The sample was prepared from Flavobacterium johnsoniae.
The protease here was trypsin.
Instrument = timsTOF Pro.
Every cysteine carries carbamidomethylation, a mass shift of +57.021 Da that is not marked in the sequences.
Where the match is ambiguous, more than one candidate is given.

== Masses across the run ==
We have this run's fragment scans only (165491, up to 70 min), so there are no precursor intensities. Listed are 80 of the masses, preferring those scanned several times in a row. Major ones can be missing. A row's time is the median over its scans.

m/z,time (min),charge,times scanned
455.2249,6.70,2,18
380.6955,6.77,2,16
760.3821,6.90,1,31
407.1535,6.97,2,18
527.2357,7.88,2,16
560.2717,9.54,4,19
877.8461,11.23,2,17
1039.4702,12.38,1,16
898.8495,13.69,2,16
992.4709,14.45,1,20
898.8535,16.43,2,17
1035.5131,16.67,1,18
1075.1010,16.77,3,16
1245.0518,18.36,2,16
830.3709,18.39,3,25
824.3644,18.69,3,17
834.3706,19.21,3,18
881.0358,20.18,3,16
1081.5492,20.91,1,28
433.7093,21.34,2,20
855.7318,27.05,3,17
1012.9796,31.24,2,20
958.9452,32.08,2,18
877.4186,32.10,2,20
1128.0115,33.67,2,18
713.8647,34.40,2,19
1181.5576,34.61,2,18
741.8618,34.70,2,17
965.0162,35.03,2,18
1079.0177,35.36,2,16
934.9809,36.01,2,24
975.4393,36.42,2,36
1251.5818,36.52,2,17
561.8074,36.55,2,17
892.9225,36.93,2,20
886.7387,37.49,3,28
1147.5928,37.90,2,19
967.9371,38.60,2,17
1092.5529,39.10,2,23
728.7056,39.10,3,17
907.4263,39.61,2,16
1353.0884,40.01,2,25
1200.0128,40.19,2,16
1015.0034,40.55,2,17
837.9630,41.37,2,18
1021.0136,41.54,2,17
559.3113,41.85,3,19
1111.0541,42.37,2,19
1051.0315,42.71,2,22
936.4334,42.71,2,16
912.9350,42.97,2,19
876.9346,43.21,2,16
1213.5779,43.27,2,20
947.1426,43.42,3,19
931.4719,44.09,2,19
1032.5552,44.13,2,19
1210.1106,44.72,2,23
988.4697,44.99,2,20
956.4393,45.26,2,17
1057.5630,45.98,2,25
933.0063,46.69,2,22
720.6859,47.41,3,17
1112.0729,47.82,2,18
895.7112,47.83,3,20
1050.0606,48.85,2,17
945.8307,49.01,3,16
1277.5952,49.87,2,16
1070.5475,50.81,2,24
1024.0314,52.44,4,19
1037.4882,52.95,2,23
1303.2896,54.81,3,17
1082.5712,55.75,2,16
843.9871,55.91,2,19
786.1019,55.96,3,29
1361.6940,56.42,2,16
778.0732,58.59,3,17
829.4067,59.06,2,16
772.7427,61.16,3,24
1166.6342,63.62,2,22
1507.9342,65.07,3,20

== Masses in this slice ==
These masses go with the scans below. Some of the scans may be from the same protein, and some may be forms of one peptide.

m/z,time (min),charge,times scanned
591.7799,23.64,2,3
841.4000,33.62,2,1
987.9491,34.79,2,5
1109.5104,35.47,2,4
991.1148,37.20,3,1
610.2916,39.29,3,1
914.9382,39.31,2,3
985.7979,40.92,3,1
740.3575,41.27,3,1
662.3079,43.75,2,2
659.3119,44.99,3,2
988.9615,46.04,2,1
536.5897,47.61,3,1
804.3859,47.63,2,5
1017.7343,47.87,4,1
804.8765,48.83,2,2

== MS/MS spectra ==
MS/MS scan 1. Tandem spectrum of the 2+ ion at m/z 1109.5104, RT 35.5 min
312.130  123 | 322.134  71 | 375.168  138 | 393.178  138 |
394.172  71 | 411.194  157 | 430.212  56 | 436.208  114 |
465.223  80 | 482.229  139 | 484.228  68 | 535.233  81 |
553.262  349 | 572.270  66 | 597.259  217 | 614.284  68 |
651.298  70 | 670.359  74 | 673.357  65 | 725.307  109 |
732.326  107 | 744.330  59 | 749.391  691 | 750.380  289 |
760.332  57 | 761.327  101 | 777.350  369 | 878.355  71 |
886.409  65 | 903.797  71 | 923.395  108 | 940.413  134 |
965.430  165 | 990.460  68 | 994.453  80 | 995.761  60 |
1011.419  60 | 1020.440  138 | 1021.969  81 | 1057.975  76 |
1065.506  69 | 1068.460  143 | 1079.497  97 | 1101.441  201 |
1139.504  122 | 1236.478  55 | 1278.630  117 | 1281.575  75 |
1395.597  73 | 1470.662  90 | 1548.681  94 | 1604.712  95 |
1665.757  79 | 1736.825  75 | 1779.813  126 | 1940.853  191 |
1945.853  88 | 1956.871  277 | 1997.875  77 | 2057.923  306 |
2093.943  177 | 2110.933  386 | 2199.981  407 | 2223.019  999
Possible identities:
1. GNASVNAYYQADNTPVAGYTAA (high)
From: SusC-like TonB-dependent receptor (Fjoh_0736, A5FLZ8)
Peak assignments:
312.130  123 <b4-H2O> | 322.134  71 <unknown> | 375.168  138 <unknown> | 393.178  138 <int AGYT> |
394.172  71 <unknown> | 411.194  157 <b5-H2O> | 430.212  56 <unknown> | 436.208  114 <unknown> |
465.223  80 <unknown> | 482.229  139 <y5> | 484.228  68 <unknown> | 535.233  81 <unknown> |
553.262  349 <y6> | 572.270  66 <unknown> | 597.259  217 <b7-NH3> | 614.284  68 <b7> |
651.298  70 <unknown> | 670.359  74 <unknown> | 673.357  65 <unknown> | 725.307  109 <unknown> |
732.326  107 <unknown> | 744.330  59 <unknown> | 749.391  691 <y8> | 750.380  289 <unknown> |
760.332  57 <b8-NH3> | 761.327  101 <unknown> | 777.350  369 <b8> | 878.355  71 <unknown> |
886.409  65 <unknown> | 903.797  71 <unknown> | 923.395  108 <b9-NH3> | 940.413  134 <b9> |
965.430  165 <unknown> | 990.460  68 <unknown> | 994.453  80 <unknown> | 995.761  60 <unknown> |
1011.419  60 <unknown> | 1020.440  138 <unknown> | 1021.969  81 <unknown> | 1057.975  76 <unknown> |
1065.506  69 <unknown> | 1068.460  143 <b10> | 1079.497  97 <y11> | 1101.441  201 <unknown> |
1139.504  122 <b11> | 1236.478  55 <unknown> | 1278.630  117 <unknown> | 1281.575  75 <unknown> |
1395.597  73 <unknown> | 1470.662  90 <unknown> | 1548.681  94 <b15-H2O> | 1604.712  95 <y15> |
1665.757  79 <b16> | 1736.825  75 <unknown> | 1779.813  126 <unknown> | 1940.853  191 <unknown> |
1945.853  88 <unknown> | 1956.871  277 <b19> | 1997.875  77 <unknown> | 2057.923  306 <b20> |
2093.943  177 <unknown> | 2110.933  386 <b21-H2O> | 2199.981  407 <unknown> | 2223.019  999 <unknown>

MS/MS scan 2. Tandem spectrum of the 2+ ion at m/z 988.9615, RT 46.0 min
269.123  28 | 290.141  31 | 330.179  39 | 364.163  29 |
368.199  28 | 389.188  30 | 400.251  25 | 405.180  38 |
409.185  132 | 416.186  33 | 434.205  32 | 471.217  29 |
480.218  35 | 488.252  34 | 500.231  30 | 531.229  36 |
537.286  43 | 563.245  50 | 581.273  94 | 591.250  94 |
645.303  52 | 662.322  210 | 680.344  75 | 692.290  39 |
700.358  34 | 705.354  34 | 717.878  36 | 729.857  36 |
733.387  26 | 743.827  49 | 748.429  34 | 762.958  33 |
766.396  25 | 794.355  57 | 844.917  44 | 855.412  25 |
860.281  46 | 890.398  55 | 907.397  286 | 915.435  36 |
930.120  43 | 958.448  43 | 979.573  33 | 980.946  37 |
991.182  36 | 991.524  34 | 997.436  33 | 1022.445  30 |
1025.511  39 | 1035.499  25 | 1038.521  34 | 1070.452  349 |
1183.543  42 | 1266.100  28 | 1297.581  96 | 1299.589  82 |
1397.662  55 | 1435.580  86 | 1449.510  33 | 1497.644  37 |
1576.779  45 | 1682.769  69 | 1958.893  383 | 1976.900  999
Possible identities:
1. FFNATVNLYNTTWN(deam)DR (very high)
From: SusC-like TonB-dependent receptor (Fjoh_0736, A5FLZ8)
Peak assignments:
269.123  28 <unknown> | 290.141  31 <y2> | 330.179  39 <unknown> | 364.163  29 <unknown> |
368.199  28 <unknown> | 389.188  30 <unknown> | 400.251  25 <unknown> | 405.180  38 <y3> |
409.185  132 <b3> | 416.186  33 <unknown> | 434.205  32 <int FNAT> | 471.217  29 <unknown> |
480.218  35 <b4> | 488.252  34 <unknown> | 500.231  30 <unknown> | 531.229  36 <unknown> |
537.286  43 <unknown> | 563.245  50 <unknown> | 581.273  94 <b5> | 591.250  94 <y4> |
645.303  52 <unknown> | 662.322  210 <b6-H2O> | 680.344  75 <b6> | 692.290  39 <y5> |
700.358  34 <unknown> | 705.354  34 <unknown> | 717.878  36 <unknown> | 729.857  36 <unknown> |
733.387  26 <unknown> | 743.827  49 <unknown> | 748.429  34 <unknown> | 762.958  33 <unknown> |
766.396  25 <unknown> | 794.355  57 <unknown> | 844.917  44 <unknown> | 855.412  25 <unknown> |
860.281  46 <unknown> | 890.398  55 <unknown> | 907.397  286 <y7> | 915.435  36 <y15++> |
930.120  43 <unknown> | 958.448  43 <unknown> | 979.573  33 <unknown> | 980.946  37 <unknown> |
991.182  36 <unknown> | 991.524  34 <unknown> | 997.436  33 <unknown> | 1022.445  30 <unknown> |
1025.511  39 <unknown> | 1035.499  25 <unknown> | 1038.521  34 <unknown> | 1070.452  349 <y8> |
1183.543  42 <y9> | 1266.100  28 <unknown> | 1297.581  96 <y10> | 1299.589  82 <unknown> |
1397.662  55 <unknown> | 1435.580  86 <unknown> | 1449.510  33 <unknown> | 1497.644  37 <unknown> |
1576.779  45 <unknown> | 1682.769  69 <y14> | 1958.893  383 <unknown> | 1976.900  999 <p>

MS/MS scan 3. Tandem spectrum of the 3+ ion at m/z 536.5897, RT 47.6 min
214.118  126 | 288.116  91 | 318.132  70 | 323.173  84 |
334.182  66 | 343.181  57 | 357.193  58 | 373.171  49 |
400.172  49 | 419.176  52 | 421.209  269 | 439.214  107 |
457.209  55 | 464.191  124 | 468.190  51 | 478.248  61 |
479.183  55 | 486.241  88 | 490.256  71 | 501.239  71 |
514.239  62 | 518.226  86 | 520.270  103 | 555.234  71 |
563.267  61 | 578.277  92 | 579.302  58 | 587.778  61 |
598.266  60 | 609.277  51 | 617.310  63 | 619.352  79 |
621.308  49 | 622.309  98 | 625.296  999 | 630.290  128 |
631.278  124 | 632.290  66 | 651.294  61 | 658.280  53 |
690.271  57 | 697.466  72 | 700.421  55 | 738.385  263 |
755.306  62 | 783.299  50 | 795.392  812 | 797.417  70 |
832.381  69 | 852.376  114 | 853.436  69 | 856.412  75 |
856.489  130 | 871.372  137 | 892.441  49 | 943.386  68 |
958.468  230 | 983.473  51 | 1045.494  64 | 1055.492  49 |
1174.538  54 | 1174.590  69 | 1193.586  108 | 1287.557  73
Possible identities:
1. VNAMFSYGIWEYK (very high)
From: SusC-like TonB-dependent receptor (Fjoh_0736, A5FLZ8)
Peak assignments:
214.118  126 <b2> | 288.116  91 <unknown> | 318.132  70 <unknown> | 323.173  84 <unknown> |
334.182  66 <unknown> | 343.181  57 <unknown> | 357.193  58 <int GIW> | 373.171  49 <unknown> |
400.172  49 <unknown> | 419.176  52 <unknown> | 421.209  269 <y3-H2O> | 439.214  107 <y3> |
457.209  55 <unknown> | 464.191  124 <unknown> | 468.190  51 <unknown> | 478.248  61 <unknown> |
479.183  55 <unknown> | 486.241  88 <unknown> | 490.256  71 <unknown> | 501.239  71 <unknown> |
514.239  62 <y8-H2O++> | 518.226  86 <unknown> | 520.270  103 <unknown> | 555.234  71 <unknown> |
563.267  61 <b5> | 578.277  92 <unknown> | 579.302  58 <unknown> | 587.778  61 <y9-H2O++> |
598.266  60 <unknown> | 609.277  51 <unknown> | 617.310  63 <unknown> | 619.352  79 <unknown> |
621.308  49 <unknown> | 622.309  98 <unknown> | 625.296  999 <y4> | 630.290  128 <unknown> |
631.278  124 <unknown> | 632.290  66 <b6-H2O> | 651.294  61 <unknown> | 658.280  53 <unknown> |
690.271  57 <unknown> | 697.466  72 <unknown> | 700.421  55 <unknown> | 738.385  263 <y5> |
755.306  62 <unknown> | 783.299  50 <unknown> | 795.392  812 <y6> | 797.417  70 <unknown> |
832.381  69 <unknown> | 852.376  114 <b8-H2O> | 853.436  69 <unknown> | 856.412  75 <unknown> |
856.489  130 <unknown> | 871.372  137 <unknown> | 892.441  49 <unknown> | 943.386  68 <unknown> |
958.468  230 <y7> | 983.473  51 <b9> | 1045.494  64 <y8> | 1055.492  49 <unknown> |
1174.538  54 <y9-H2O> | 1174.590  69 <unknown> | 1193.586  108 <unknown> | 1287.557  73 <unknown>

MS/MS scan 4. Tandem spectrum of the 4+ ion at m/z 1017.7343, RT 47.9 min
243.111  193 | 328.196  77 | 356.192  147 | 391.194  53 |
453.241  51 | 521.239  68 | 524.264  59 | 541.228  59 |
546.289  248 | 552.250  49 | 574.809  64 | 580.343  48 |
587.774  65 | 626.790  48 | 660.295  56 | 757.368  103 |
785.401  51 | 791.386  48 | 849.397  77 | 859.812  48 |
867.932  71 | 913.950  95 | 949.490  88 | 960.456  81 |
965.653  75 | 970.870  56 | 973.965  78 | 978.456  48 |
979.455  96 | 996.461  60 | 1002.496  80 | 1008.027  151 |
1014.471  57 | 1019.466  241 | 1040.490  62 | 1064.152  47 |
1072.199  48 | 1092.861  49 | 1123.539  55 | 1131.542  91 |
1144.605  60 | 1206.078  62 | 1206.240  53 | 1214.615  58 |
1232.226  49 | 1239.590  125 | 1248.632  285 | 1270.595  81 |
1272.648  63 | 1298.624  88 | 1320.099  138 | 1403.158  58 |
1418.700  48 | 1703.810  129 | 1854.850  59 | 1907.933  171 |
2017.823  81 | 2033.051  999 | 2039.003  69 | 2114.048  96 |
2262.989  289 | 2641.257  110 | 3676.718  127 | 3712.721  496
Possible identities:
1. GNALPAGGGIAANTTYTEFTGLNEVHSGIEFEGSSNITDR (low)
From: SusC-like TonB-dependent receptor (Fjoh_0736, A5FLZ8), if the peptide is right
Peak assignments:
243.111  193 <b3> | 328.196  77 <a4> | 356.192  147 <b4> | 391.194  53 <y3> |
453.241  51 <b5> | 521.239  68 <unknown> | 524.264  59 <unknown> | 541.228  59 <int YTEF> |
546.289  248 <unknown> | 552.250  49 <unknown> | 574.809  64 <unknown> | 580.343  48 <unknown> |
587.774  65 <unknown> | 626.790  48 <unknown> | 660.295  56 <unknown> | 757.368  103 <unknown> |
785.401  51 <unknown> | 791.386  48 <unknown> | 849.397  77 <y8> | 859.812  48 <unknown> |
867.932  71 <unknown> | 913.950  95 <unknown> | 949.490  88 <unknown> | 960.456  81 <y9-H2O> |
965.653  75 <unknown> | 970.870  56 <unknown> | 973.965  78 <unknown> | 978.456  48 <y9> |
979.455  96 <unknown> | 996.461  60 <unknown> | 1002.496  80 <unknown> | 1008.027  151 <unknown> |
1014.471  57 <unknown> | 1019.466  241 <unknown> | 1040.490  62 <unknown> | 1064.152  47 <unknown> |
1072.199  48 <unknown> | 1092.861  49 <unknown> | 1123.539  55 <unknown> | 1131.542  91 <y21++> |
1144.605  60 <unknown> | 1206.078  62 <unknown> | 1206.240  53 <unknown> | 1214.615  58 <unknown> |
1232.226  49 <unknown> | 1239.590  125 <unknown> | 1248.632  285 <b15-H2O> | 1270.595  81 <b26-NH3++> |
1272.648  63 <unknown> | 1298.624  88 <unknown> | 1320.099  138 <y24++> | 1403.158  58 <unknown> |
1418.700  48 <unknown> | 1703.810  129 <unknown> | 1854.850  59 <unknown> | 1907.933  171 <b20> |
2017.823  81 <unknown> | 2033.051  999 <unknown> | 2039.003  69 <unknown> | 2114.048  96 <unknown> |
2262.989  289 <unknown> | 2641.257  110 <unknown> | 3676.718  127 <unknown> | 3712.721  496 <y36>

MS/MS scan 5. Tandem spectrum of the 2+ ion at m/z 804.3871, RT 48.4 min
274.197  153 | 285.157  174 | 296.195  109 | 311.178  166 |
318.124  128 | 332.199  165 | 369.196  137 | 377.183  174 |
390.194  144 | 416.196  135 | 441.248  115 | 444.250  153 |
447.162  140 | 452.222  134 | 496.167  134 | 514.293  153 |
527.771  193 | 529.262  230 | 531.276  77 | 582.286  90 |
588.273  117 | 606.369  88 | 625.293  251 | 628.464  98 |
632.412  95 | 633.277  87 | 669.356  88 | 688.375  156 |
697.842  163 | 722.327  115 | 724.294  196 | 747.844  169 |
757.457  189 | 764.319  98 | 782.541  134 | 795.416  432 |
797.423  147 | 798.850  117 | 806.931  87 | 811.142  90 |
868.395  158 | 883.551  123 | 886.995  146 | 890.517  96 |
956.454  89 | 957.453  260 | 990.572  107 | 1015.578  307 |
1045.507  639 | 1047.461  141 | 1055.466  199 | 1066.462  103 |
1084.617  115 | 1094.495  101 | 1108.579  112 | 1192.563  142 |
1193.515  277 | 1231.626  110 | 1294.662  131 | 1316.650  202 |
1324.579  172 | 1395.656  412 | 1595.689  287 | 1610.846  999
Possible identities:
1. VNAMFSYGIWEYK (high)
From: SusC-like TonB-dependent receptor (Fjoh_0736, A5FLZ8)
Peak assignments:
274.197  153 <unknown> | 285.157  174 <b3> | 296.195  109 <unknown> | 311.178  166 <unknown> |
318.124  128 <unknown> | 332.199  165 <unknown> | 369.196  137 <unknown> | 377.183  174 <unknown> |
390.194  144 <unknown> | 416.196  135 <b4> | 441.248  115 <unknown> | 444.250  153 <unknown> |
447.162  140 <unknown> | 452.222  134 <unknown> | 496.167  134 <unknown> | 514.293  153 <unknown> |
527.771  193 <unknown> | 529.262  230 <unknown> | 531.276  77 <unknown> | 582.286  90 <unknown> |
588.273  117 <y9-NH3++> | 606.369  88 <unknown> | 625.293  251 <y4> | 628.464  98 <unknown> |
632.412  95 <unknown> | 633.277  87 <b6-NH3> | 669.356  88 <unknown> | 688.375  156 <unknown> |
697.842  163 <unknown> | 722.327  115 <unknown> | 724.294  196 <unknown> | 747.844  169 <unknown> |
757.457  189 <unknown> | 764.319  98 <unknown> | 782.541  134 <unknown> | 795.416  432 <y6> |
797.423  147 <unknown> | 798.850  117 <unknown> | 806.931  87 <unknown> | 811.142  90 <unknown> |
868.395  158 <unknown> | 883.551  123 <unknown> | 886.995  146 <unknown> | 890.517  96 <unknown> |
956.454  89 <unknown> | 957.453  260 <unknown> | 990.572  107 <unknown> | 1015.578  307 <unknown> |
1045.507  639 <y8> | 1047.461  141 <unknown> | 1055.466  199 <unknown> | 1066.462  103 <unknown> |
1084.617  115 <unknown> | 1094.495  101 <unknown> | 1108.579  112 <unknown> | 1192.563  142 <y9> |
1193.515  277 <unknown> | 1231.626  110 <unknown> | 1294.662  131 <unknown> | 1316.650  202 <unknown> |
1324.579  172 <unknown> | 1395.656  412 <unknown> | 1595.689  287 <unknown> | 1610.846  999 <unknown>

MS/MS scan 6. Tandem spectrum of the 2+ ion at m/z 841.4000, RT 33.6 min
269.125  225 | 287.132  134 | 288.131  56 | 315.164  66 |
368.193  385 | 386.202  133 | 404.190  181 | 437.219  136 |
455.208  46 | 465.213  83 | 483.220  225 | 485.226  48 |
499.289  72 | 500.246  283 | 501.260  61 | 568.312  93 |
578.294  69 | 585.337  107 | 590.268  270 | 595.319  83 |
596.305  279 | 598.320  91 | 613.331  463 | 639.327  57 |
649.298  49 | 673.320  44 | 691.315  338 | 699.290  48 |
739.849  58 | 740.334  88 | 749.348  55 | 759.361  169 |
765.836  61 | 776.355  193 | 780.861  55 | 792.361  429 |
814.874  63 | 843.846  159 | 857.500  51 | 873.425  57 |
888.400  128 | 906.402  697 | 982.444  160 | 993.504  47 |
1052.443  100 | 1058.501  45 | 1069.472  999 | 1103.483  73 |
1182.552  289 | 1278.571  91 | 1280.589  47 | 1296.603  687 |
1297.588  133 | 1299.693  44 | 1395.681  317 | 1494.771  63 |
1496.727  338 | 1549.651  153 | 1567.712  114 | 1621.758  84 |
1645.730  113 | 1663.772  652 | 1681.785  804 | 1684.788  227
Possible identities:
1. NATVNLYNTTWNDR (very high)
From: SusC-like TonB-dependent receptor (Fjoh_0736, A5FLZ8)
Peak assignments:
269.125  225 <b3-H2O> | 287.132  134 <b3> | 288.131  56 <unknown> | 315.164  66 <int TVN> |
368.193  385 <b4-H2O> | 386.202  133 <b4> | 404.190  181 <y3> | 437.219  136 <unknown> |
455.208  46 <unknown> | 465.213  83 <unknown> | 483.220  225 <b5-NH3> | 485.226  48 <unknown> |
499.289  72 <unknown> | 500.246  283 <b5> | 501.260  61 <unknown> | 568.312  93 <unknown> |
578.294  69 <unknown> | 585.337  107 <a6> | 590.268  270 <y4> | 595.319  83 <b6-H2O> |
596.305  279 <b6-NH3> | 598.320  91 <unknown> | 613.331  463 <b6> | 639.327  57 <unknown> |
649.298  49 <unknown> | 673.320  44 <unknown> | 691.315  338 <y5> | 699.290  48 <unknown> |
739.849  58 <y12-H2O++> | 740.334  88 <y12-NH3++> | 749.348  55 <unknown> | 759.361  169 <b7-NH3> |
765.836  61 <unknown> | 776.355  193 <unknown> | 780.861  55 <unknown> | 792.361  429 <y6> |
814.874  63 <unknown> | 843.846  159 <unknown> | 857.500  51 <unknown> | 873.425  57 <b8-NH3> |
888.400  128 <y7-H2O> | 906.402  697 <y7> | 982.444  160 <unknown> | 993.504  47 <unknown> |
1052.443  100 <y8-NH3> | 1058.501  45 <unknown> | 1069.472  999 <y8> | 1103.483  73 <unknown> |
1182.552  289 <y9> | 1278.571  91 <y10-H2O> | 1280.589  47 <unknown> | 1296.603  687 <y10> |
1297.588  133 <unknown> | 1299.693  44 <unknown> | 1395.681  317 <y11> | 1494.771  63 <unknown> |
1496.727  338 <y12> | 1549.651  153 <unknown> | 1567.712  114 <unknown> | 1621.758  84 <unknown> |
1645.730  113 <unknown> | 1663.772  652 <unknown> | 1681.785  804 <p> | 1684.788  227 <unknown>

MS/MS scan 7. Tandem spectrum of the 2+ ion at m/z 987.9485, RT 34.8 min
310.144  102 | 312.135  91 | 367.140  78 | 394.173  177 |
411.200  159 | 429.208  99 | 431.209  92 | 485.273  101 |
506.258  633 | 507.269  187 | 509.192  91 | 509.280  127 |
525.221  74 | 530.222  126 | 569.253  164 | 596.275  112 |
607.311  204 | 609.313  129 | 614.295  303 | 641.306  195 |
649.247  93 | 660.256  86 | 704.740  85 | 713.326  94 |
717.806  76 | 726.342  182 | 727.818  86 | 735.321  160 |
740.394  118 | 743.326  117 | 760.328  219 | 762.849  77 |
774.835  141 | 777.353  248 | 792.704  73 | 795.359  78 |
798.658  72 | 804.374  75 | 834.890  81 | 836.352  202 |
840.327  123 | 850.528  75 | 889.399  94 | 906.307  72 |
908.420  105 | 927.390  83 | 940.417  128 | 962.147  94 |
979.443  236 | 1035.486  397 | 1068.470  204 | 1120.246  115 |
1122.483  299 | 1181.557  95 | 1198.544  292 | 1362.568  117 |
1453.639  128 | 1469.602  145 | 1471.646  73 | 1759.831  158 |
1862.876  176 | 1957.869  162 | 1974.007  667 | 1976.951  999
Relative to scan 1, the neutral mass is about 243.12 Da lighter. Shared peaks include that scan's b7, b8, b9 and b10. Shifted by that mass: that scan's y6 to 310.144 (y3 here), y8 to 506.258 (y5 here).
Possible identities:
1. GNASVNAYYQADNTPVAGY (high)
From: SusC-like TonB-dependent receptor (Fjoh_0736, A5FLZ8)
Peak assignments:
310.144  102 <y3> | 312.135  91 <b4-H2O> | 367.140  78 <unknown> | 394.173  177 <unknown> |
411.200  159 <b5-H2O> | 429.208  99 <b5> | 431.209  92 <unknown> | 485.273  101 <unknown> |
506.258  633 <y5> | 507.269  187 <unknown> | 509.192  91 <unknown> | 509.280  127 <unknown> |
525.221  74 <unknown> | 530.222  126 <unknown> | 569.253  164 <unknown> | 596.275  112 <b7-H2O> |
607.311  204 <y6> | 609.313  129 <unknown> | 614.295  303 <b7> | 641.306  195 <unknown> |
649.247  93 <unknown> | 660.256  86 <unknown> | 704.740  85 <unknown> | 713.326  94 <unknown> |
717.806  76 <unknown> | 726.342  182 <unknown> | 727.818  86 <unknown> | 735.321  160 <unknown> |
740.394  118 <unknown> | 743.326  117 <unknown> | 760.328  219 <b8-NH3> | 762.849  77 <unknown> |
774.835  141 <unknown> | 777.353  248 <b8> | 792.704  73 <unknown> | 795.359  78 <unknown> |
798.658  72 <unknown> | 804.374  75 <unknown> | 834.890  81 <unknown> | 836.352  202 <unknown> |
840.327  123 <unknown> | 850.528  75 <unknown> | 889.399  94 <y9-H2O> | 906.307  72 <unknown> |
908.420  105 <unknown> | 927.390  83 <unknown> | 940.417  128 <b9> | 962.147  94 <unknown> |
979.443  236 <p-NH3++> | 1035.486  397 <y10> | 1068.470  204 <b10> | 1120.246  115 <unknown> |
1122.483  299 <b11-NH3> | 1181.557  95 <unknown> | 1198.544  292 <y11> | 1362.568  117 <unknown> |
1453.639  128 <unknown> | 1469.602  145 <b14> | 1471.646  73 <unknown> | 1759.831  158 <unknown> |
1862.876  176 <unknown> | 1957.869  162 <unknown> | 1974.007  667 <unknown> | 1976.951  999 <unknown>

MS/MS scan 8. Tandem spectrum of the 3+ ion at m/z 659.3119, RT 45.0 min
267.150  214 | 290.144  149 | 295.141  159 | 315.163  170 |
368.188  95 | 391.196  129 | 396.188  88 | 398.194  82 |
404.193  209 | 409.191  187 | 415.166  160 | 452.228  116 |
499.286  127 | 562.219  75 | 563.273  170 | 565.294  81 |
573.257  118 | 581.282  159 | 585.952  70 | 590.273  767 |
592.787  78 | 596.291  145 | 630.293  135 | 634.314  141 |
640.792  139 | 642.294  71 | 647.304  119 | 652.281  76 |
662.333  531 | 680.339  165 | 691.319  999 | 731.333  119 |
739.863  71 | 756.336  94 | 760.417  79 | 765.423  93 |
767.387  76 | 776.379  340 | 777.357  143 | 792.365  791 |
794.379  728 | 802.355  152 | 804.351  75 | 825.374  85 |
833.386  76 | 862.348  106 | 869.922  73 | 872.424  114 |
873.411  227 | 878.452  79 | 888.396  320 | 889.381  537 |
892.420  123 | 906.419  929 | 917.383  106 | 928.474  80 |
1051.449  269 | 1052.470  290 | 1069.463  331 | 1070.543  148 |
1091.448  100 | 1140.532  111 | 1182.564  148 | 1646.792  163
Compared with scan 2, this peptide measures about 0.99 Da lighter. Shared peaks include scan 2's b3, b5, b6 and y2. Moved by the same mass: scan 2's y3 to 404.193, y7 to 906.419, y8 to 1069.463, y9 to 1182.564.
Possible identities:
1. FFNATVNLYNTTWNDR (very high)
From: SusC-like TonB-dependent receptor (Fjoh_0736, A5FLZ8)
Peak assignments:
267.150  214 <a2> | 290.144  149 <y2> | 295.141  159 <b2> | 315.163  170 <unknown> |
368.188  95 <unknown> | 391.196  129 <unknown> | 396.188  88 <unknown> | 398.194  82 <unknown> |
404.193  209 <y3> | 409.191  187 <b3> | 415.166  160 <unknown> | 452.228  116 <unknown> |
499.286  127 <unknown> | 562.219  75 <unknown> | 563.273  170 <b5-H2O> | 565.294  81 <unknown> |
573.257  118 <unknown> | 581.282  159 <b5> | 585.952  70 <unknown> | 590.273  767 <y4> |
592.787  78 <unknown> | 596.291  145 <unknown> | 630.293  135 <unknown> | 634.314  141 <unknown> |
640.792  139 <unknown> | 642.294  71 <unknown> | 647.304  119 <unknown> | 652.281  76 <unknown> |
662.333  531 <b6-H2O> | 680.339  165 <b6> | 691.319  999 <y5> | 731.333  119 <unknown> |
739.863  71 <y12-H2O++> | 756.336  94 <unknown> | 760.417  79 <unknown> | 765.423  93 <unknown> |
767.387  76 <unknown> | 776.379  340 <b7-H2O> | 777.357  143 <b7-NH3> | 792.365  791 <y6> |
794.379  728 <b7> | 802.355  152 <unknown> | 804.351  75 <unknown> | 825.374  85 <unknown> |
833.386  76 <unknown> | 862.348  106 <unknown> | 869.922  73 <unknown> | 872.424  114 <unknown> |
873.411  227 <unknown> | 878.452  79 <unknown> | 888.396  320 <y7-H2O> | 889.381  537 <y7-NH3> |
892.420  123 <unknown> | 906.419  929 <y7> | 917.383  106 <unknown> | 928.474  80 <unknown> |
1051.449  269 <y8-H2O> | 1052.470  290 <y8-NH3> | 1069.463  331 <y8> | 1070.543  148 <b9> |
1091.448  100 <unknown> | 1140.532  111 <unknown> | 1182.564  148 <y9> | 1646.792  163 <unknown>

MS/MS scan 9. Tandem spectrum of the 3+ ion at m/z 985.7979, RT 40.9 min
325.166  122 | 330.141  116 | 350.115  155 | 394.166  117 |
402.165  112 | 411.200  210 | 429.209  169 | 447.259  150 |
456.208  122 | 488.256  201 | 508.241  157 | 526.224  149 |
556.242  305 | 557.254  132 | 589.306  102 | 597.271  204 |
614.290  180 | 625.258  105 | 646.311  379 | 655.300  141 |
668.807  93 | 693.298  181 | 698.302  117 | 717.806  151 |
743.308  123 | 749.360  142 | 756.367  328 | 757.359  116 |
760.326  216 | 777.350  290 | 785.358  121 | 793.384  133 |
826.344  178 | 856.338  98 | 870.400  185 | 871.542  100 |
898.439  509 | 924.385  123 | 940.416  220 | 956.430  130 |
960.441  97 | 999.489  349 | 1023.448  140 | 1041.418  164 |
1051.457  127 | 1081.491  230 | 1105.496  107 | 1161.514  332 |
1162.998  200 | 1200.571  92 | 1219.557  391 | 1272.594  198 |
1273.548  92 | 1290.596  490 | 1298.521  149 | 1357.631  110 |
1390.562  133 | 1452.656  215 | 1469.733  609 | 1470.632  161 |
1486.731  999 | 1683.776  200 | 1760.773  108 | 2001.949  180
Relative to scan 1, this peptide measures about 737.37 Da heavier. The peaks in common include scan 1's b7, b8 and b9. Moved by the same mass: that scan's y8 to 1486.731 (y14 here).
Possible identities:
1. GNASVNAYYQADNTPVAGYTAATVYMDK (high)
From: SusC-like TonB-dependent receptor (Fjoh_0736, A5FLZ8)
Peak assignments:
325.166  122 <unknown> | 330.141  116 <b4> | 350.115  155 <unknown> | 394.166  117 <unknown> |
402.165  112 <int ADNT> | 411.200  210 <b5-H2O> | 429.209  169 <b5> | 447.259  150 <unknown> |
456.208  122 <unknown> | 488.256  201 <unknown> | 508.241  157 <unknown> | 526.224  149 <b6-NH3> |
556.242  305 <y4> | 557.254  132 <unknown> | 589.306  102 <unknown> | 597.271  204 <b7-NH3> |
614.290  180 <b7> | 625.258  105 <unknown> | 646.311  379 <unknown> | 655.300  141 <y5> |
668.807  93 <unknown> | 693.298  181 <unknown> | 698.302  117 <unknown> | 717.806  151 <unknown> |
743.308  123 <unknown> | 749.360  142 <a8> | 756.367  328 <y6> | 757.359  116 <unknown> |
760.326  216 <b8-NH3> | 777.350  290 <b8> | 785.358  121 <unknown> | 793.384  133 <unknown> |
826.344  178 <unknown> | 856.338  98 <unknown> | 870.400  185 <unknown> | 871.542  100 <unknown> |
898.439  509 <y8> | 924.385  123 <unknown> | 940.416  220 <b9> | 956.430  130 <unknown> |
960.441  97 <unknown> | 999.489  349 <y9> | 1023.448  140 <unknown> | 1041.418  164 <unknown> |
1051.457  127 <b10-NH3> | 1081.491  230 <y20-NH3++> | 1105.496  107 <unknown> | 1161.514  332 <unknown> |
1162.998  200 <unknown> | 1200.571  92 <unknown> | 1219.557  391 <y11> | 1272.594  198 <y12-H2O> |
1273.548  92 <unknown> | 1290.596  490 <y12> | 1298.521  149 <unknown> | 1357.631  110 <unknown> |
1390.562  133 <unknown> | 1452.656  215 <unknown> | 1469.733  609 <unknown> | 1470.632  161 <unknown> |
1486.731  999 <y14> | 1683.776  200 <y16-H2O> | 1760.773  108 <unknown> | 2001.949  180 <unknown>

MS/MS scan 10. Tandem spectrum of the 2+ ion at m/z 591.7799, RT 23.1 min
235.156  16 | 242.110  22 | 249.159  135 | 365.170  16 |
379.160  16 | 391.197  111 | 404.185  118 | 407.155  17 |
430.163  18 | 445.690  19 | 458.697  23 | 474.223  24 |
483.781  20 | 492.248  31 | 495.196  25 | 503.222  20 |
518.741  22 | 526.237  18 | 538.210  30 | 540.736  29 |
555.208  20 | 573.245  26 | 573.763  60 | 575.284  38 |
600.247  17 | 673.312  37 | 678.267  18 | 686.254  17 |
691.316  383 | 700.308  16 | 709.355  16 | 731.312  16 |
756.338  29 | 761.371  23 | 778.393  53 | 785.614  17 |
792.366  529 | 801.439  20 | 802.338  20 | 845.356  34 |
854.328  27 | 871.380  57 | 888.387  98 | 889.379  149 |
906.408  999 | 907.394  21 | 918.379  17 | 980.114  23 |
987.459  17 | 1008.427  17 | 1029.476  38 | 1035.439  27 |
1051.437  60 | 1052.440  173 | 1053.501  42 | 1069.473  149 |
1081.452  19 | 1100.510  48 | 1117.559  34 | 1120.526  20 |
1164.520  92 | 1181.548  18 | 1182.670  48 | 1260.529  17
Against scan 6, the neutral mass is about 499.24 Da lighter. Shared peaks include that scan's y3, y5, y6, y7 and y8.
Possible identities:
1. LYNTTWNDR (very high)
From: SusC-like TonB-dependent receptor (Fjoh_0736, A5FLZ8)
Peak assignments:
235.156  16 <unknown> | 242.110  22 <unknown> | 249.159  135 <a2> | 365.170  16 <unknown> |
379.160  16 <int YNT> | 391.197  111 <b3> | 404.185  118 <y3> | 407.155  17 <unknown> |
430.163  18 <unknown> | 445.690  19 <unknown> | 458.697  23 <unknown> | 474.223  24 <unknown> |
483.781  20 <unknown> | 492.248  31 <b4> | 495.196  25 <unknown> | 503.222  20 <int NTTW> |
518.741  22 <unknown> | 526.237  18 <y8-H2O++> | 538.210  30 <unknown> | 540.736  29 <unknown> |
555.208  20 <unknown> | 573.245  26 <y4-NH3> | 573.763  60 <unknown> | 575.284  38 <b5-H2O> |
600.247  17 <unknown> | 673.312  37 <y5-H2O> | 678.267  18 <unknown> | 686.254  17 <unknown> |
691.316  383 <y5> | 700.308  16 <unknown> | 709.355  16 <unknown> | 731.312  16 <unknown> |
756.338  29 <unknown> | 761.371  23 <b6-H2O> | 778.393  53 <unknown> | 785.614  17 <unknown> |
792.366  529 <y6> | 801.439  20 <unknown> | 802.338  20 <unknown> | 845.356  34 <unknown> |
854.328  27 <unknown> | 871.380  57 <unknown> | 888.387  98 <y7-H2O> | 889.379  149 <y7-NH3> |
906.408  999 <y7> | 907.394  21 <unknown> | 918.379  17 <unknown> | 980.114  23 <unknown> |
987.459  17 <unknown> | 1008.427  17 <unknown> | 1029.476  38 <unknown> | 1035.439  27 <unknown> |
1051.437  60 <unknown> | 1052.440  173 <y8-NH3> | 1053.501  42 <unknown> | 1069.473  149 <y8> |
1081.452  19 <unknown> | 1100.510  48 <unknown> | 1117.559  34 <unknown> | 1120.526  20 <unknown> |
1164.520  92 <unknown> | 1181.548  18 <unknown> | 1182.670  48 <unknown> | 1260.529  17 <unknown>

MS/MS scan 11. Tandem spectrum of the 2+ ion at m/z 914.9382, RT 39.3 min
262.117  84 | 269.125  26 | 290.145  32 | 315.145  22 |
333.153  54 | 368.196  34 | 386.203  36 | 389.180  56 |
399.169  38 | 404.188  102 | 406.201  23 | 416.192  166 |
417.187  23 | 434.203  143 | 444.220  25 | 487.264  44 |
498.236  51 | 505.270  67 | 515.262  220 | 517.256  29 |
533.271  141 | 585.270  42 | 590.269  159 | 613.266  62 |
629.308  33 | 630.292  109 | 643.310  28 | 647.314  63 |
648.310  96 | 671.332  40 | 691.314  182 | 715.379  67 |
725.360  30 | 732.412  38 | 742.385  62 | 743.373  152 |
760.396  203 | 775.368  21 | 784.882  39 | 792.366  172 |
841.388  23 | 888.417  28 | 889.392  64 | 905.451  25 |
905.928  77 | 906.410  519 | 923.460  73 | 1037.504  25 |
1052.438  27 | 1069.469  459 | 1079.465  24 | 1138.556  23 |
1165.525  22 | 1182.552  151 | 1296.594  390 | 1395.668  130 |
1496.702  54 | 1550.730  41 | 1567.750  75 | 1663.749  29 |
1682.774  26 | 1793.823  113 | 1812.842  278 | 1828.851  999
Relative to scan 8, this peptide measures about 147.05 Da lighter. Shared peaks include that scan's y2, y3, y4, y5, y6, y7, y8 and y9. Moved by the same mass: scan 8's b7 to 647.314 (b6 here).
Possible identities:
1. FNATVNLYNTTWNDR (very high)
From: SusC-like TonB-dependent receptor (Fjoh_0736, A5FLZ8)
Peak assignments:
262.117  84 <b2> | 269.125  26 <unknown> | 290.145  32 <y2> | 315.145  22 <b3-H2O> |
333.153  54 <b3> | 368.196  34 <unknown> | 386.203  36 <int NATV> | 389.180  56 <int TTW> |
399.169  38 <unknown> | 404.188  102 <y3> | 406.201  23 <unknown> | 416.192  166 <b4-H2O> |
417.187  23 <unknown> | 434.203  143 <b4> | 444.220  25 <unknown> | 487.264  44 <unknown> |
498.236  51 <unknown> | 505.270  67 <unknown> | 515.262  220 <b5-H2O> | 517.256  29 <unknown> |
533.271  141 <b5> | 585.270  42 <unknown> | 590.269  159 <y4> | 613.266  62 <unknown> |
629.308  33 <b6-H2O> | 630.292  109 <b6-NH3> | 643.310  28 <unknown> | 647.314  63 <b6> |
648.310  96 <unknown> | 671.332  40 <unknown> | 691.314  182 <y5> | 715.379  67 <unknown> |
725.360  30 <unknown> | 732.412  38 <unknown> | 742.385  62 <b7-H2O> | 743.373  152 <b7-NH3> |
760.396  203 <b7> | 775.368  21 <y13-H2O++> | 784.882  39 <unknown> | 792.366  172 <y6> |
841.388  23 <unknown> | 888.417  28 <unknown> | 889.392  64 <unknown> | 905.451  25 <b8-H2O> |
905.928  77 <p-H2O++> | 906.410  519 <y7> | 923.460  73 <b8> | 1037.504  25 <b9> |
1052.438  27 <y8-NH3> | 1069.469  459 <y8> | 1079.465  24 <unknown> | 1138.556  23 <b10> |
1165.525  22 <y9-NH3> | 1182.552  151 <y9> | 1296.594  390 <y10> | 1395.668  130 <y11> |
1496.702  54 <y12> | 1550.730  41 <y13-NH3> | 1567.750  75 <y13> | 1663.749  29 <unknown> |
1682.774  26 <unknown> | 1793.823  113 <unknown> | 1812.842  278 <unknown> | 1828.851  999 <p>

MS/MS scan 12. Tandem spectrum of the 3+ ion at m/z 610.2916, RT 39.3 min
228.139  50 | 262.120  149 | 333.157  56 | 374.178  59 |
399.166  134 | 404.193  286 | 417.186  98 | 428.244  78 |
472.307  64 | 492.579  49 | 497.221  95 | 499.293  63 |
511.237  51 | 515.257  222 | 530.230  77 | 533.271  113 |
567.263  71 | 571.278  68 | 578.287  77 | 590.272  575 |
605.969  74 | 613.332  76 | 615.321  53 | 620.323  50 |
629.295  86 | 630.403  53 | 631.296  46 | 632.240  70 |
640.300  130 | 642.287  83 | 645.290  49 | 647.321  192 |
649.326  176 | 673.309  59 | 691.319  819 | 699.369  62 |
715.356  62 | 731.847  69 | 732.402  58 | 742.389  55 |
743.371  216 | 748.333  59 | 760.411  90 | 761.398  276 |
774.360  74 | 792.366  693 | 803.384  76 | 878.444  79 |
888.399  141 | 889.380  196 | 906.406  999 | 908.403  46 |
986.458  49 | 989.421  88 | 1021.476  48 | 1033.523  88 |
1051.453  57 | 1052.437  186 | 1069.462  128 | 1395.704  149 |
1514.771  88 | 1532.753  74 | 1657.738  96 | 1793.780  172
The same neutral mass as scan 11, in a different charge state and at about the same time. Recurring here: scan 11's b6, b7, y3, y4, y5, y6, y7 and y8.
Possible identities:
1. FNATVNLYNTTWNDR (very high)
From: SusC-like TonB-dependent receptor (Fjoh_0736, A5FLZ8)
Peak assignments:
228.139  50 <unknown> | 262.120  149 <b2> | 333.157  56 <b3> | 374.178  59 <unknown> |
399.166  134 <unknown> | 404.193  286 <y3> | 417.186  98 <unknown> | 428.244  78 <unknown> |
472.307  64 <unknown> | 492.579  49 <unknown> | 497.221  95 <unknown> | 499.293  63 <unknown> |
511.237  51 <unknown> | 515.257  222 <b5-H2O> | 530.230  77 <unknown> | 533.271  113 <b5> |
567.263  71 <unknown> | 571.278  68 <unknown> | 578.287  77 <unknown> | 590.272  575 <y4> |
605.969  74 <unknown> | 613.332  76 <unknown> | 615.321  53 <unknown> | 620.323  50 <unknown> |
629.295  86 <b6-H2O> | 630.403  53 <unknown> | 631.296  46 <unknown> | 632.240  70 <unknown> |
640.300  130 <y10-NH3++> | 642.287  83 <unknown> | 645.290  49 <unknown> | 647.321  192 <b6> |
649.326  176 <unknown> | 673.309  59 <y5-H2O> | 691.319  819 <y5> | 699.369  62 <unknown> |
715.356  62 <unknown> | 731.847  69 <unknown> | 732.402  58 <a7> | 742.389  55 <b7-H2O> |
743.371  216 <b7-NH3> | 748.333  59 <unknown> | 760.411  90 <b7> | 761.398  276 <unknown> |
774.360  74 <y6-H2O> | 792.366  693 <y6> | 803.384  76 <unknown> | 878.444  79 <unknown> |
888.399  141 <y7-H2O> | 889.380  196 <y7-NH3> | 906.406  999 <y7> | 908.403  46 <unknown> |
986.458  49 <unknown> | 989.421  88 <unknown> | 1021.476  48 <unknown> | 1033.523  88 <unknown> |
1051.453  57 <y8-H2O> | 1052.437  186 <y8-NH3> | 1069.462  128 <y8> | 1395.704  149 <unknown> |
1514.771  88 <unknown> | 1532.753  74 <unknown> | 1657.738  96 <unknown> | 1793.780  172 <unknown>

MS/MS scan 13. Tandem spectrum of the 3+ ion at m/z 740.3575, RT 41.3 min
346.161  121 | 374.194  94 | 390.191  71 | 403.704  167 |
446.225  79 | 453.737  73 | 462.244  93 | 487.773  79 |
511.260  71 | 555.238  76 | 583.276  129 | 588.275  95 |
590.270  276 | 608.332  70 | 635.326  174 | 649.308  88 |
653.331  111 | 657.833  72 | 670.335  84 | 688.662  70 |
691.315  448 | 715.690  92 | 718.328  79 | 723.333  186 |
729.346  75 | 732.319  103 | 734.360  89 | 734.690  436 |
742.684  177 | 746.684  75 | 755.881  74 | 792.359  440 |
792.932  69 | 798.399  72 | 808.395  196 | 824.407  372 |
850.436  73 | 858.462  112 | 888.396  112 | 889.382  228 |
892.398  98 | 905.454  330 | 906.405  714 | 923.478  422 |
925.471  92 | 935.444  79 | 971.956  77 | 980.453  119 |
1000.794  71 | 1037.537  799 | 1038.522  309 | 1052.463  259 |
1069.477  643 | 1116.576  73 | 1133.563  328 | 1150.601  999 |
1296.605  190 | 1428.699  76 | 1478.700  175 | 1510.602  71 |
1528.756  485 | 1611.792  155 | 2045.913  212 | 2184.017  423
Compared with scan 8, the neutral mass is about 243.14 Da heavier. Recurring here: scan 8's y4, y5, y6, y7 and y8. Shifted by that mass: scan 8's b5 to 824.407 (b7 here), b6 to 923.478 (b8 here), b7 to 1037.537 (b9 here).
Possible identities:
1. SRFFNATVNLYNTTWNDR (high)
From: SusC-like TonB-dependent receptor (Fjoh_0736, A5FLZ8)
Peak assignments:
346.161  121 <y5++> | 374.194  94 <unknown> | 390.191  71 <unknown> | 403.704  167 <b7-H2O++> |
446.225  79 <unknown> | 453.737  73 <unknown> | 462.244  93 <b8++> | 487.773  79 <unknown> |
511.260  71 <unknown> | 555.238  76 <unknown> | 583.276  129 <y9-NH3++> | 588.275  95 <unknown> |
590.270  276 <y4> | 608.332  70 <unknown> | 635.326  174 <unknown> | 649.308  88 <unknown> |
653.331  111 <unknown> | 657.833  72 <unknown> | 670.335  84 <unknown> | 688.662  70 <unknown> |
691.315  448 <y5> | 715.690  92 <unknown> | 718.328  79 <unknown> | 723.333  186 <unknown> |
729.346  75 <unknown> | 732.319  103 <unknown> | 734.360  89 <p-H2O+++> | 734.690  436 <p-NH3+++> |
742.684  177 <unknown> | 746.684  75 <unknown> | 755.881  74 <b13-H2O++> | 792.359  440 <y6> |
792.932  69 <unknown> | 798.399  72 <unknown> | 808.395  196 <unknown> | 824.407  372 <b7> |
850.436  73 <unknown> | 858.462  112 <unknown> | 888.396  112 <y7-H2O> | 889.382  228 <y7-NH3> |
892.398  98 <unknown> | 905.454  330 <b8-H2O> | 906.405  714 <y7> | 923.478  422 <b8> |
925.471  92 <unknown> | 935.444  79 <unknown> | 971.956  77 <unknown> | 980.453  119 <unknown> |
1000.794  71 <unknown> | 1037.537  799 <b9> | 1038.522  309 <unknown> | 1052.463  259 <y8-NH3> |
1069.477  643 <y8> | 1116.576  73 <unknown> | 1133.563  328 <b10-NH3> | 1150.601  999 <b10> |
1296.605  190 <y10> | 1428.699  76 <unknown> | 1478.700  175 <y12-H2O> | 1510.602  71 <unknown> |
1528.756  485 <b13> | 1611.792  155 <b14-H2O> | 2045.913  212 <unknown> | 2184.017  423 <unknown>

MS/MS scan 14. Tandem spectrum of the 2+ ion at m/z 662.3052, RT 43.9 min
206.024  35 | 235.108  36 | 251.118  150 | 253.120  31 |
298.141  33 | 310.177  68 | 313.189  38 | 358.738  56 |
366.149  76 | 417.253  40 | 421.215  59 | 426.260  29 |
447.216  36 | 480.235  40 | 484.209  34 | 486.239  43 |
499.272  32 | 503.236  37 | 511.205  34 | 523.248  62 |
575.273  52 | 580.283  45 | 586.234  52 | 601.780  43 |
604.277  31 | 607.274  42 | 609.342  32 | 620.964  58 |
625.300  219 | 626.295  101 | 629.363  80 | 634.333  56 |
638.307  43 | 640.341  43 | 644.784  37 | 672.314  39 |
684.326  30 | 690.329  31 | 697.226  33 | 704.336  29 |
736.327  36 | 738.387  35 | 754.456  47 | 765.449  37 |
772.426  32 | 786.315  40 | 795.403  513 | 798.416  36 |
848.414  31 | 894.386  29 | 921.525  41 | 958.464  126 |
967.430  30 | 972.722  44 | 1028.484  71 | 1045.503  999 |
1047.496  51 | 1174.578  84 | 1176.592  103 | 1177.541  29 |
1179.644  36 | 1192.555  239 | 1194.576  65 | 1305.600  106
Compared with scan 3, this peptide measures about 284.15 Da lighter. Recurring here: scan 3's y4, y5, y6, y7 and y8.
Possible identities:
1. MFSYGIWEYK (very high)
From: SusC-like TonB-dependent receptor (Fjoh_0736, A5FLZ8)
Peak assignments:
206.024  35 <unknown> | 235.108  36 <int FS> | 251.118  150 <a2> | 253.120  31 <unknown> |
298.141  33 <unknown> | 310.177  68 <y2> | 313.189  38 <unknown> | 358.738  56 <unknown> |
366.149  76 <b3> | 417.253  40 <unknown> | 421.215  59 <y3-H2O> | 426.260  29 <unknown> |
447.216  36 <unknown> | 480.235  40 <unknown> | 484.209  34 <unknown> | 486.239  43 <int GIWE> |
499.272  32 <unknown> | 503.236  37 <unknown> | 511.205  34 <b4-H2O> | 523.248  62 <y8++> |
575.273  52 <unknown> | 580.283  45 <unknown> | 586.234  52 <b5> | 601.780  43 <unknown> |
604.277  31 <unknown> | 607.274  42 <unknown> | 609.342  32 <unknown> | 620.964  58 <unknown> |
625.300  219 <y4> | 626.295  101 <unknown> | 629.363  80 <unknown> | 634.333  56 <unknown> |
638.307  43 <unknown> | 640.341  43 <unknown> | 644.784  37 <unknown> | 672.314  39 <unknown> |
684.326  30 <unknown> | 690.329  31 <unknown> | 697.226  33 <unknown> | 704.336  29 <unknown> |
736.327  36 <unknown> | 738.387  35 <y5> | 754.456  47 <unknown> | 765.449  37 <unknown> |
772.426  32 <unknown> | 786.315  40 <unknown> | 795.403  513 <y6> | 798.416  36 <unknown> |
848.414  31 <unknown> | 894.386  29 <unknown> | 921.525  41 <unknown> | 958.464  126 <y7> |
967.430  30 <unknown> | 972.722  44 <unknown> | 1028.484  71 <y8-NH3> | 1045.503  999 <y8> |
1047.496  51 <unknown> | 1174.578  84 <unknown> | 1176.592  103 <unknown> | 1177.541  29 <unknown> |
1179.644  36 <unknown> | 1192.555  239 <y9> | 1194.576  65 <unknown> | 1305.600  106 <unknown>

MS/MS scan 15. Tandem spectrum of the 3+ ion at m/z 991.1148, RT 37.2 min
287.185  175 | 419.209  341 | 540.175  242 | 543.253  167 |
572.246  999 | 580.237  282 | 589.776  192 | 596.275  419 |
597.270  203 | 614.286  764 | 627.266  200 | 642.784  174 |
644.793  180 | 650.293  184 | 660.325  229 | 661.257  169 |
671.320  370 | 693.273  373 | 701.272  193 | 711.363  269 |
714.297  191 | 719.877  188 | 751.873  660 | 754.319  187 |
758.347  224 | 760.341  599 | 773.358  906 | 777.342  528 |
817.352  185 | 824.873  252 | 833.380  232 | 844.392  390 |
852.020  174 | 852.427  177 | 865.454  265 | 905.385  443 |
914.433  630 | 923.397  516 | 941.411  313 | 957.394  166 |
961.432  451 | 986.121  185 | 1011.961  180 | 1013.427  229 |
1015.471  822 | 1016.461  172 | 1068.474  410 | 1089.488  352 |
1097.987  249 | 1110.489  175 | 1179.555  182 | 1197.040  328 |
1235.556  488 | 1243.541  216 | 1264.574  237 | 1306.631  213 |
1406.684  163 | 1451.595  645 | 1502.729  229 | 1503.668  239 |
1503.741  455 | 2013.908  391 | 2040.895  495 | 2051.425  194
Against scan 1, this peptide measures about 753.32 Da heavier. Recurring here: that scan's b7, b8 and b10. Shifted by that mass: that scan's y5 to 1235.556 (y11 here), y8 to 1502.729 (y14 here).
Possible identities:
1. GNASVNAYYQADNTPVAGYTAATVYM(ox)DK (high)
From: SusC-like TonB-dependent receptor (Fjoh_0736, A5FLZ8)
Peak assignments:
287.185  175 <unknown> | 419.209  341 <unknown> | 540.175  242 <unknown> | 543.253  167 <b6> |
572.246  999 <y4> | 580.237  282 <unknown> | 589.776  192 <y10++> | 596.275  419 <b7-H2O> |
597.270  203 <b7-NH3> | 614.286  764 <b7> | 627.266  200 <unknown> | 642.784  174 <unknown> |
644.793  180 <y12-H2O++> | 650.293  184 <unknown> | 660.325  229 <unknown> | 661.257  169 <unknown> |
671.320  370 <y5> | 693.273  373 <unknown> | 701.272  193 <unknown> | 711.363  269 <unknown> |
714.297  191 <unknown> | 719.877  188 <unknown> | 751.873  660 <y14++> | 754.319  187 <unknown> |
758.347  224 <unknown> | 760.341  599 <b8-NH3> | 773.358  906 <unknown> | 777.342  528 <b8> |
817.352  185 <unknown> | 824.873  252 <unknown> | 833.380  232 <unknown> | 844.392  390 <unknown> |
852.020  174 <unknown> | 852.427  177 <unknown> | 865.454  265 <unknown> | 905.385  443 <unknown> |
914.433  630 <y8> | 923.397  516 <b9-NH3> | 941.411  313 <unknown> | 957.394  166 <unknown> |
961.432  451 <unknown> | 986.121  185 <unknown> | 1011.961  180 <unknown> | 1013.427  229 <unknown> |
1015.471  822 <y9> | 1016.461  172 <y19++> | 1068.474  410 <b10> | 1089.488  352 <y20-NH3++> |
1097.987  249 <y20++> | 1110.489  175 <unknown> | 1179.555  182 <y21++> | 1197.040  328 <unknown> |
1235.556  488 <y11> | 1243.541  216 <unknown> | 1264.574  237 <unknown> | 1306.631  213 <unknown> |
1406.684  163 <unknown> | 1451.595  645 <b14-H2O> | 1502.729  229 <y14> | 1503.668  239 <unknown> |
1503.741  455 <unknown> | 2013.908  391 <y19-H2O> | 2040.895  495 <b20-NH3> | 2051.425  194 <unknown>

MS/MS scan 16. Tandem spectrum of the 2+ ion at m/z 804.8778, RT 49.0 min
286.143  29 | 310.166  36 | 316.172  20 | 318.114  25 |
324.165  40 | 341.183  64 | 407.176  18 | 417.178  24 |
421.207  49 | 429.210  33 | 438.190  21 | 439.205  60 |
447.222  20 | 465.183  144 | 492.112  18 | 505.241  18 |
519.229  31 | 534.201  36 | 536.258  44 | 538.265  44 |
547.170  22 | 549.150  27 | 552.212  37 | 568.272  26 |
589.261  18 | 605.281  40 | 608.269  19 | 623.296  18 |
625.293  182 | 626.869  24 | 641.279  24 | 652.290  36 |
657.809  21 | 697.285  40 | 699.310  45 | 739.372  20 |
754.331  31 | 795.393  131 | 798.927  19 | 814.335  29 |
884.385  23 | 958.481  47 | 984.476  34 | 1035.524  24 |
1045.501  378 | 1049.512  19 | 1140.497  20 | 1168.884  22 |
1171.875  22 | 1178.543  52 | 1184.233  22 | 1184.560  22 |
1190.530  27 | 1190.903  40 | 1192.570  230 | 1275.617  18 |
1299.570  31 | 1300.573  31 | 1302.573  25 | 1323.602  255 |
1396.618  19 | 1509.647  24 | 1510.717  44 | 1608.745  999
Relative to scan 5, this peptide measures about 0.98 Da heavier. The peaks in common include that scan's y4, y8 and y9. Shifted by that mass: scan 5's b3 to 286.143, b4 to 417.178.
Possible identities:
1. VN(deam)AMFSYGIWEYK (high)
From: SusC-like TonB-dependent receptor (Fjoh_0736, A5FLZ8)
Peak assignments:
286.143  29 <b3> | 310.166  36 <unknown> | 316.172  20 <unknown> | 318.114  25 <unknown> |
324.165  40 <unknown> | 341.183  64 <unknown> | 407.176  18 <unknown> | 417.178  24 <b4> |
421.207  49 <y3-H2O> | 429.210  33 <int IWE> | 438.190  21 <unknown> | 439.205  60 <unknown> |
447.222  20 <unknown> | 465.183  144 <unknown> | 492.112  18 <unknown> | 505.241  18 <unknown> |
519.229  31 <unknown> | 534.201  36 <unknown> | 536.258  44 <unknown> | 538.265  44 <unknown> |
547.170  22 <unknown> | 549.150  27 <unknown> | 552.212  37 <unknown> | 568.272  26 <unknown> |
589.261  18 <unknown> | 605.281  40 <unknown> | 608.269  19 <y4-NH3> | 623.296  18 <unknown> |
625.293  182 <y4> | 626.869  24 <unknown> | 641.279  24 <unknown> | 652.290  36 <unknown> |
657.809  21 <unknown> | 697.285  40 <unknown> | 699.310  45 <unknown> | 739.372  20 <unknown> |
754.331  31 <unknown> | 795.393  131 <y6> | 798.927  19 <unknown> | 814.335  29 <b7> |
884.385  23 <unknown> | 958.481  47 <y7> | 984.476  34 <unknown> | 1035.524  24 <unknown> |
1045.501  378 <y8> | 1049.512  19 <unknown> | 1140.497  20 <unknown> | 1168.884  22 <unknown> |
1171.875  22 <unknown> | 1178.543  52 <unknown> | 1184.233  22 <unknown> | 1184.560  22 <unknown> |
1190.530  27 <unknown> | 1190.903  40 <unknown> | 1192.570  230 <y9> | 1275.617  18 <unknown> |
1299.570  31 <b11> | 1300.573  31 <b11 isotope> | 1302.573  25 <unknown> | 1323.602  255 <y10> |
1396.618  19 <unknown> | 1509.647  24 <y12> | 1510.717  44 <unknown> | 1608.745  999 <unknown>

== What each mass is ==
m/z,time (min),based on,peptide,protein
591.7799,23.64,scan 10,LYNTTWNDR,SusC-like TonB-dependent receptor (A5FLZ8)
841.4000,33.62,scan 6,NATVNLYNTTWNDR,SusC-like TonB-dependent receptor (A5FLZ8)
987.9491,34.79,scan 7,GNASVNAYYQADNTPVAGY,SusC-like TonB-dependent receptor (A5FLZ8)
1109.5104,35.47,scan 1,GNASVNAYYQADNTPVAGYTAA,SusC-like TonB-dependent receptor (A5FLZ8)
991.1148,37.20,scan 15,GNASVNAYYQADNTPVAGYTAATVYM(ox)DK,SusC-like TonB-dependent receptor (A5FLZ8)
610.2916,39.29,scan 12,FNATVNLYNTTWNDR,SusC-like TonB-dependent receptor (A5FLZ8)
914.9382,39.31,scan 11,FNATVNLYNTTWNDR,SusC-like TonB-dependent receptor (A5FLZ8)
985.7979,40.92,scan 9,GNASVNAYYQADNTPVAGYTAATVYMDK,SusC-like TonB-dependent receptor (A5FLZ8)
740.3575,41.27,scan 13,SRFFNATVNLYNTTWNDR,SusC-like TonB-dependent receptor (A5FLZ8)
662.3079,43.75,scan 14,MFSYGIWEYK,SusC-like TonB-dependent receptor (A5FLZ8)
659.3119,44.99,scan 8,FFNATVNLYNTTWNDR,SusC-like TonB-dependent receptor (A5FLZ8)
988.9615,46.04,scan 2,FFNATVNLYNTTWN(deam)DR,SusC-like TonB-dependent receptor (A5FLZ8)
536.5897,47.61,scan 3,VNAMFSYGIWEYK,SusC-like TonB-dependent receptor (A5FLZ8)
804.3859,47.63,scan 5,VNAMFSYGIWEYK,SusC-like TonB-dependent receptor (A5FLZ8)
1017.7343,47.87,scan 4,GNALPAGGGIAANTTYTEFTGLNEVHSGIEFEGSSNITDR (uncertain),"SusC-like TonB-dependent receptor (A5FLZ8), if the peptide is right"
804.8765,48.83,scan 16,VN(deam)AMFSYGIWEYK,SusC-like TonB-dependent receptor (A5FLZ8)

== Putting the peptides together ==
- Scans 1, 2, 3, 5, 6, 7, 8, 9, 10, 11, 12, 13, 14, 15 and 16: 10 peptides of SusC-like TonB-dependent receptor (Fjoh_0736, A5FLZ8). These scans cover residues 690-707 and 753-793 of its 942 residues. Scan 4 may belong here too.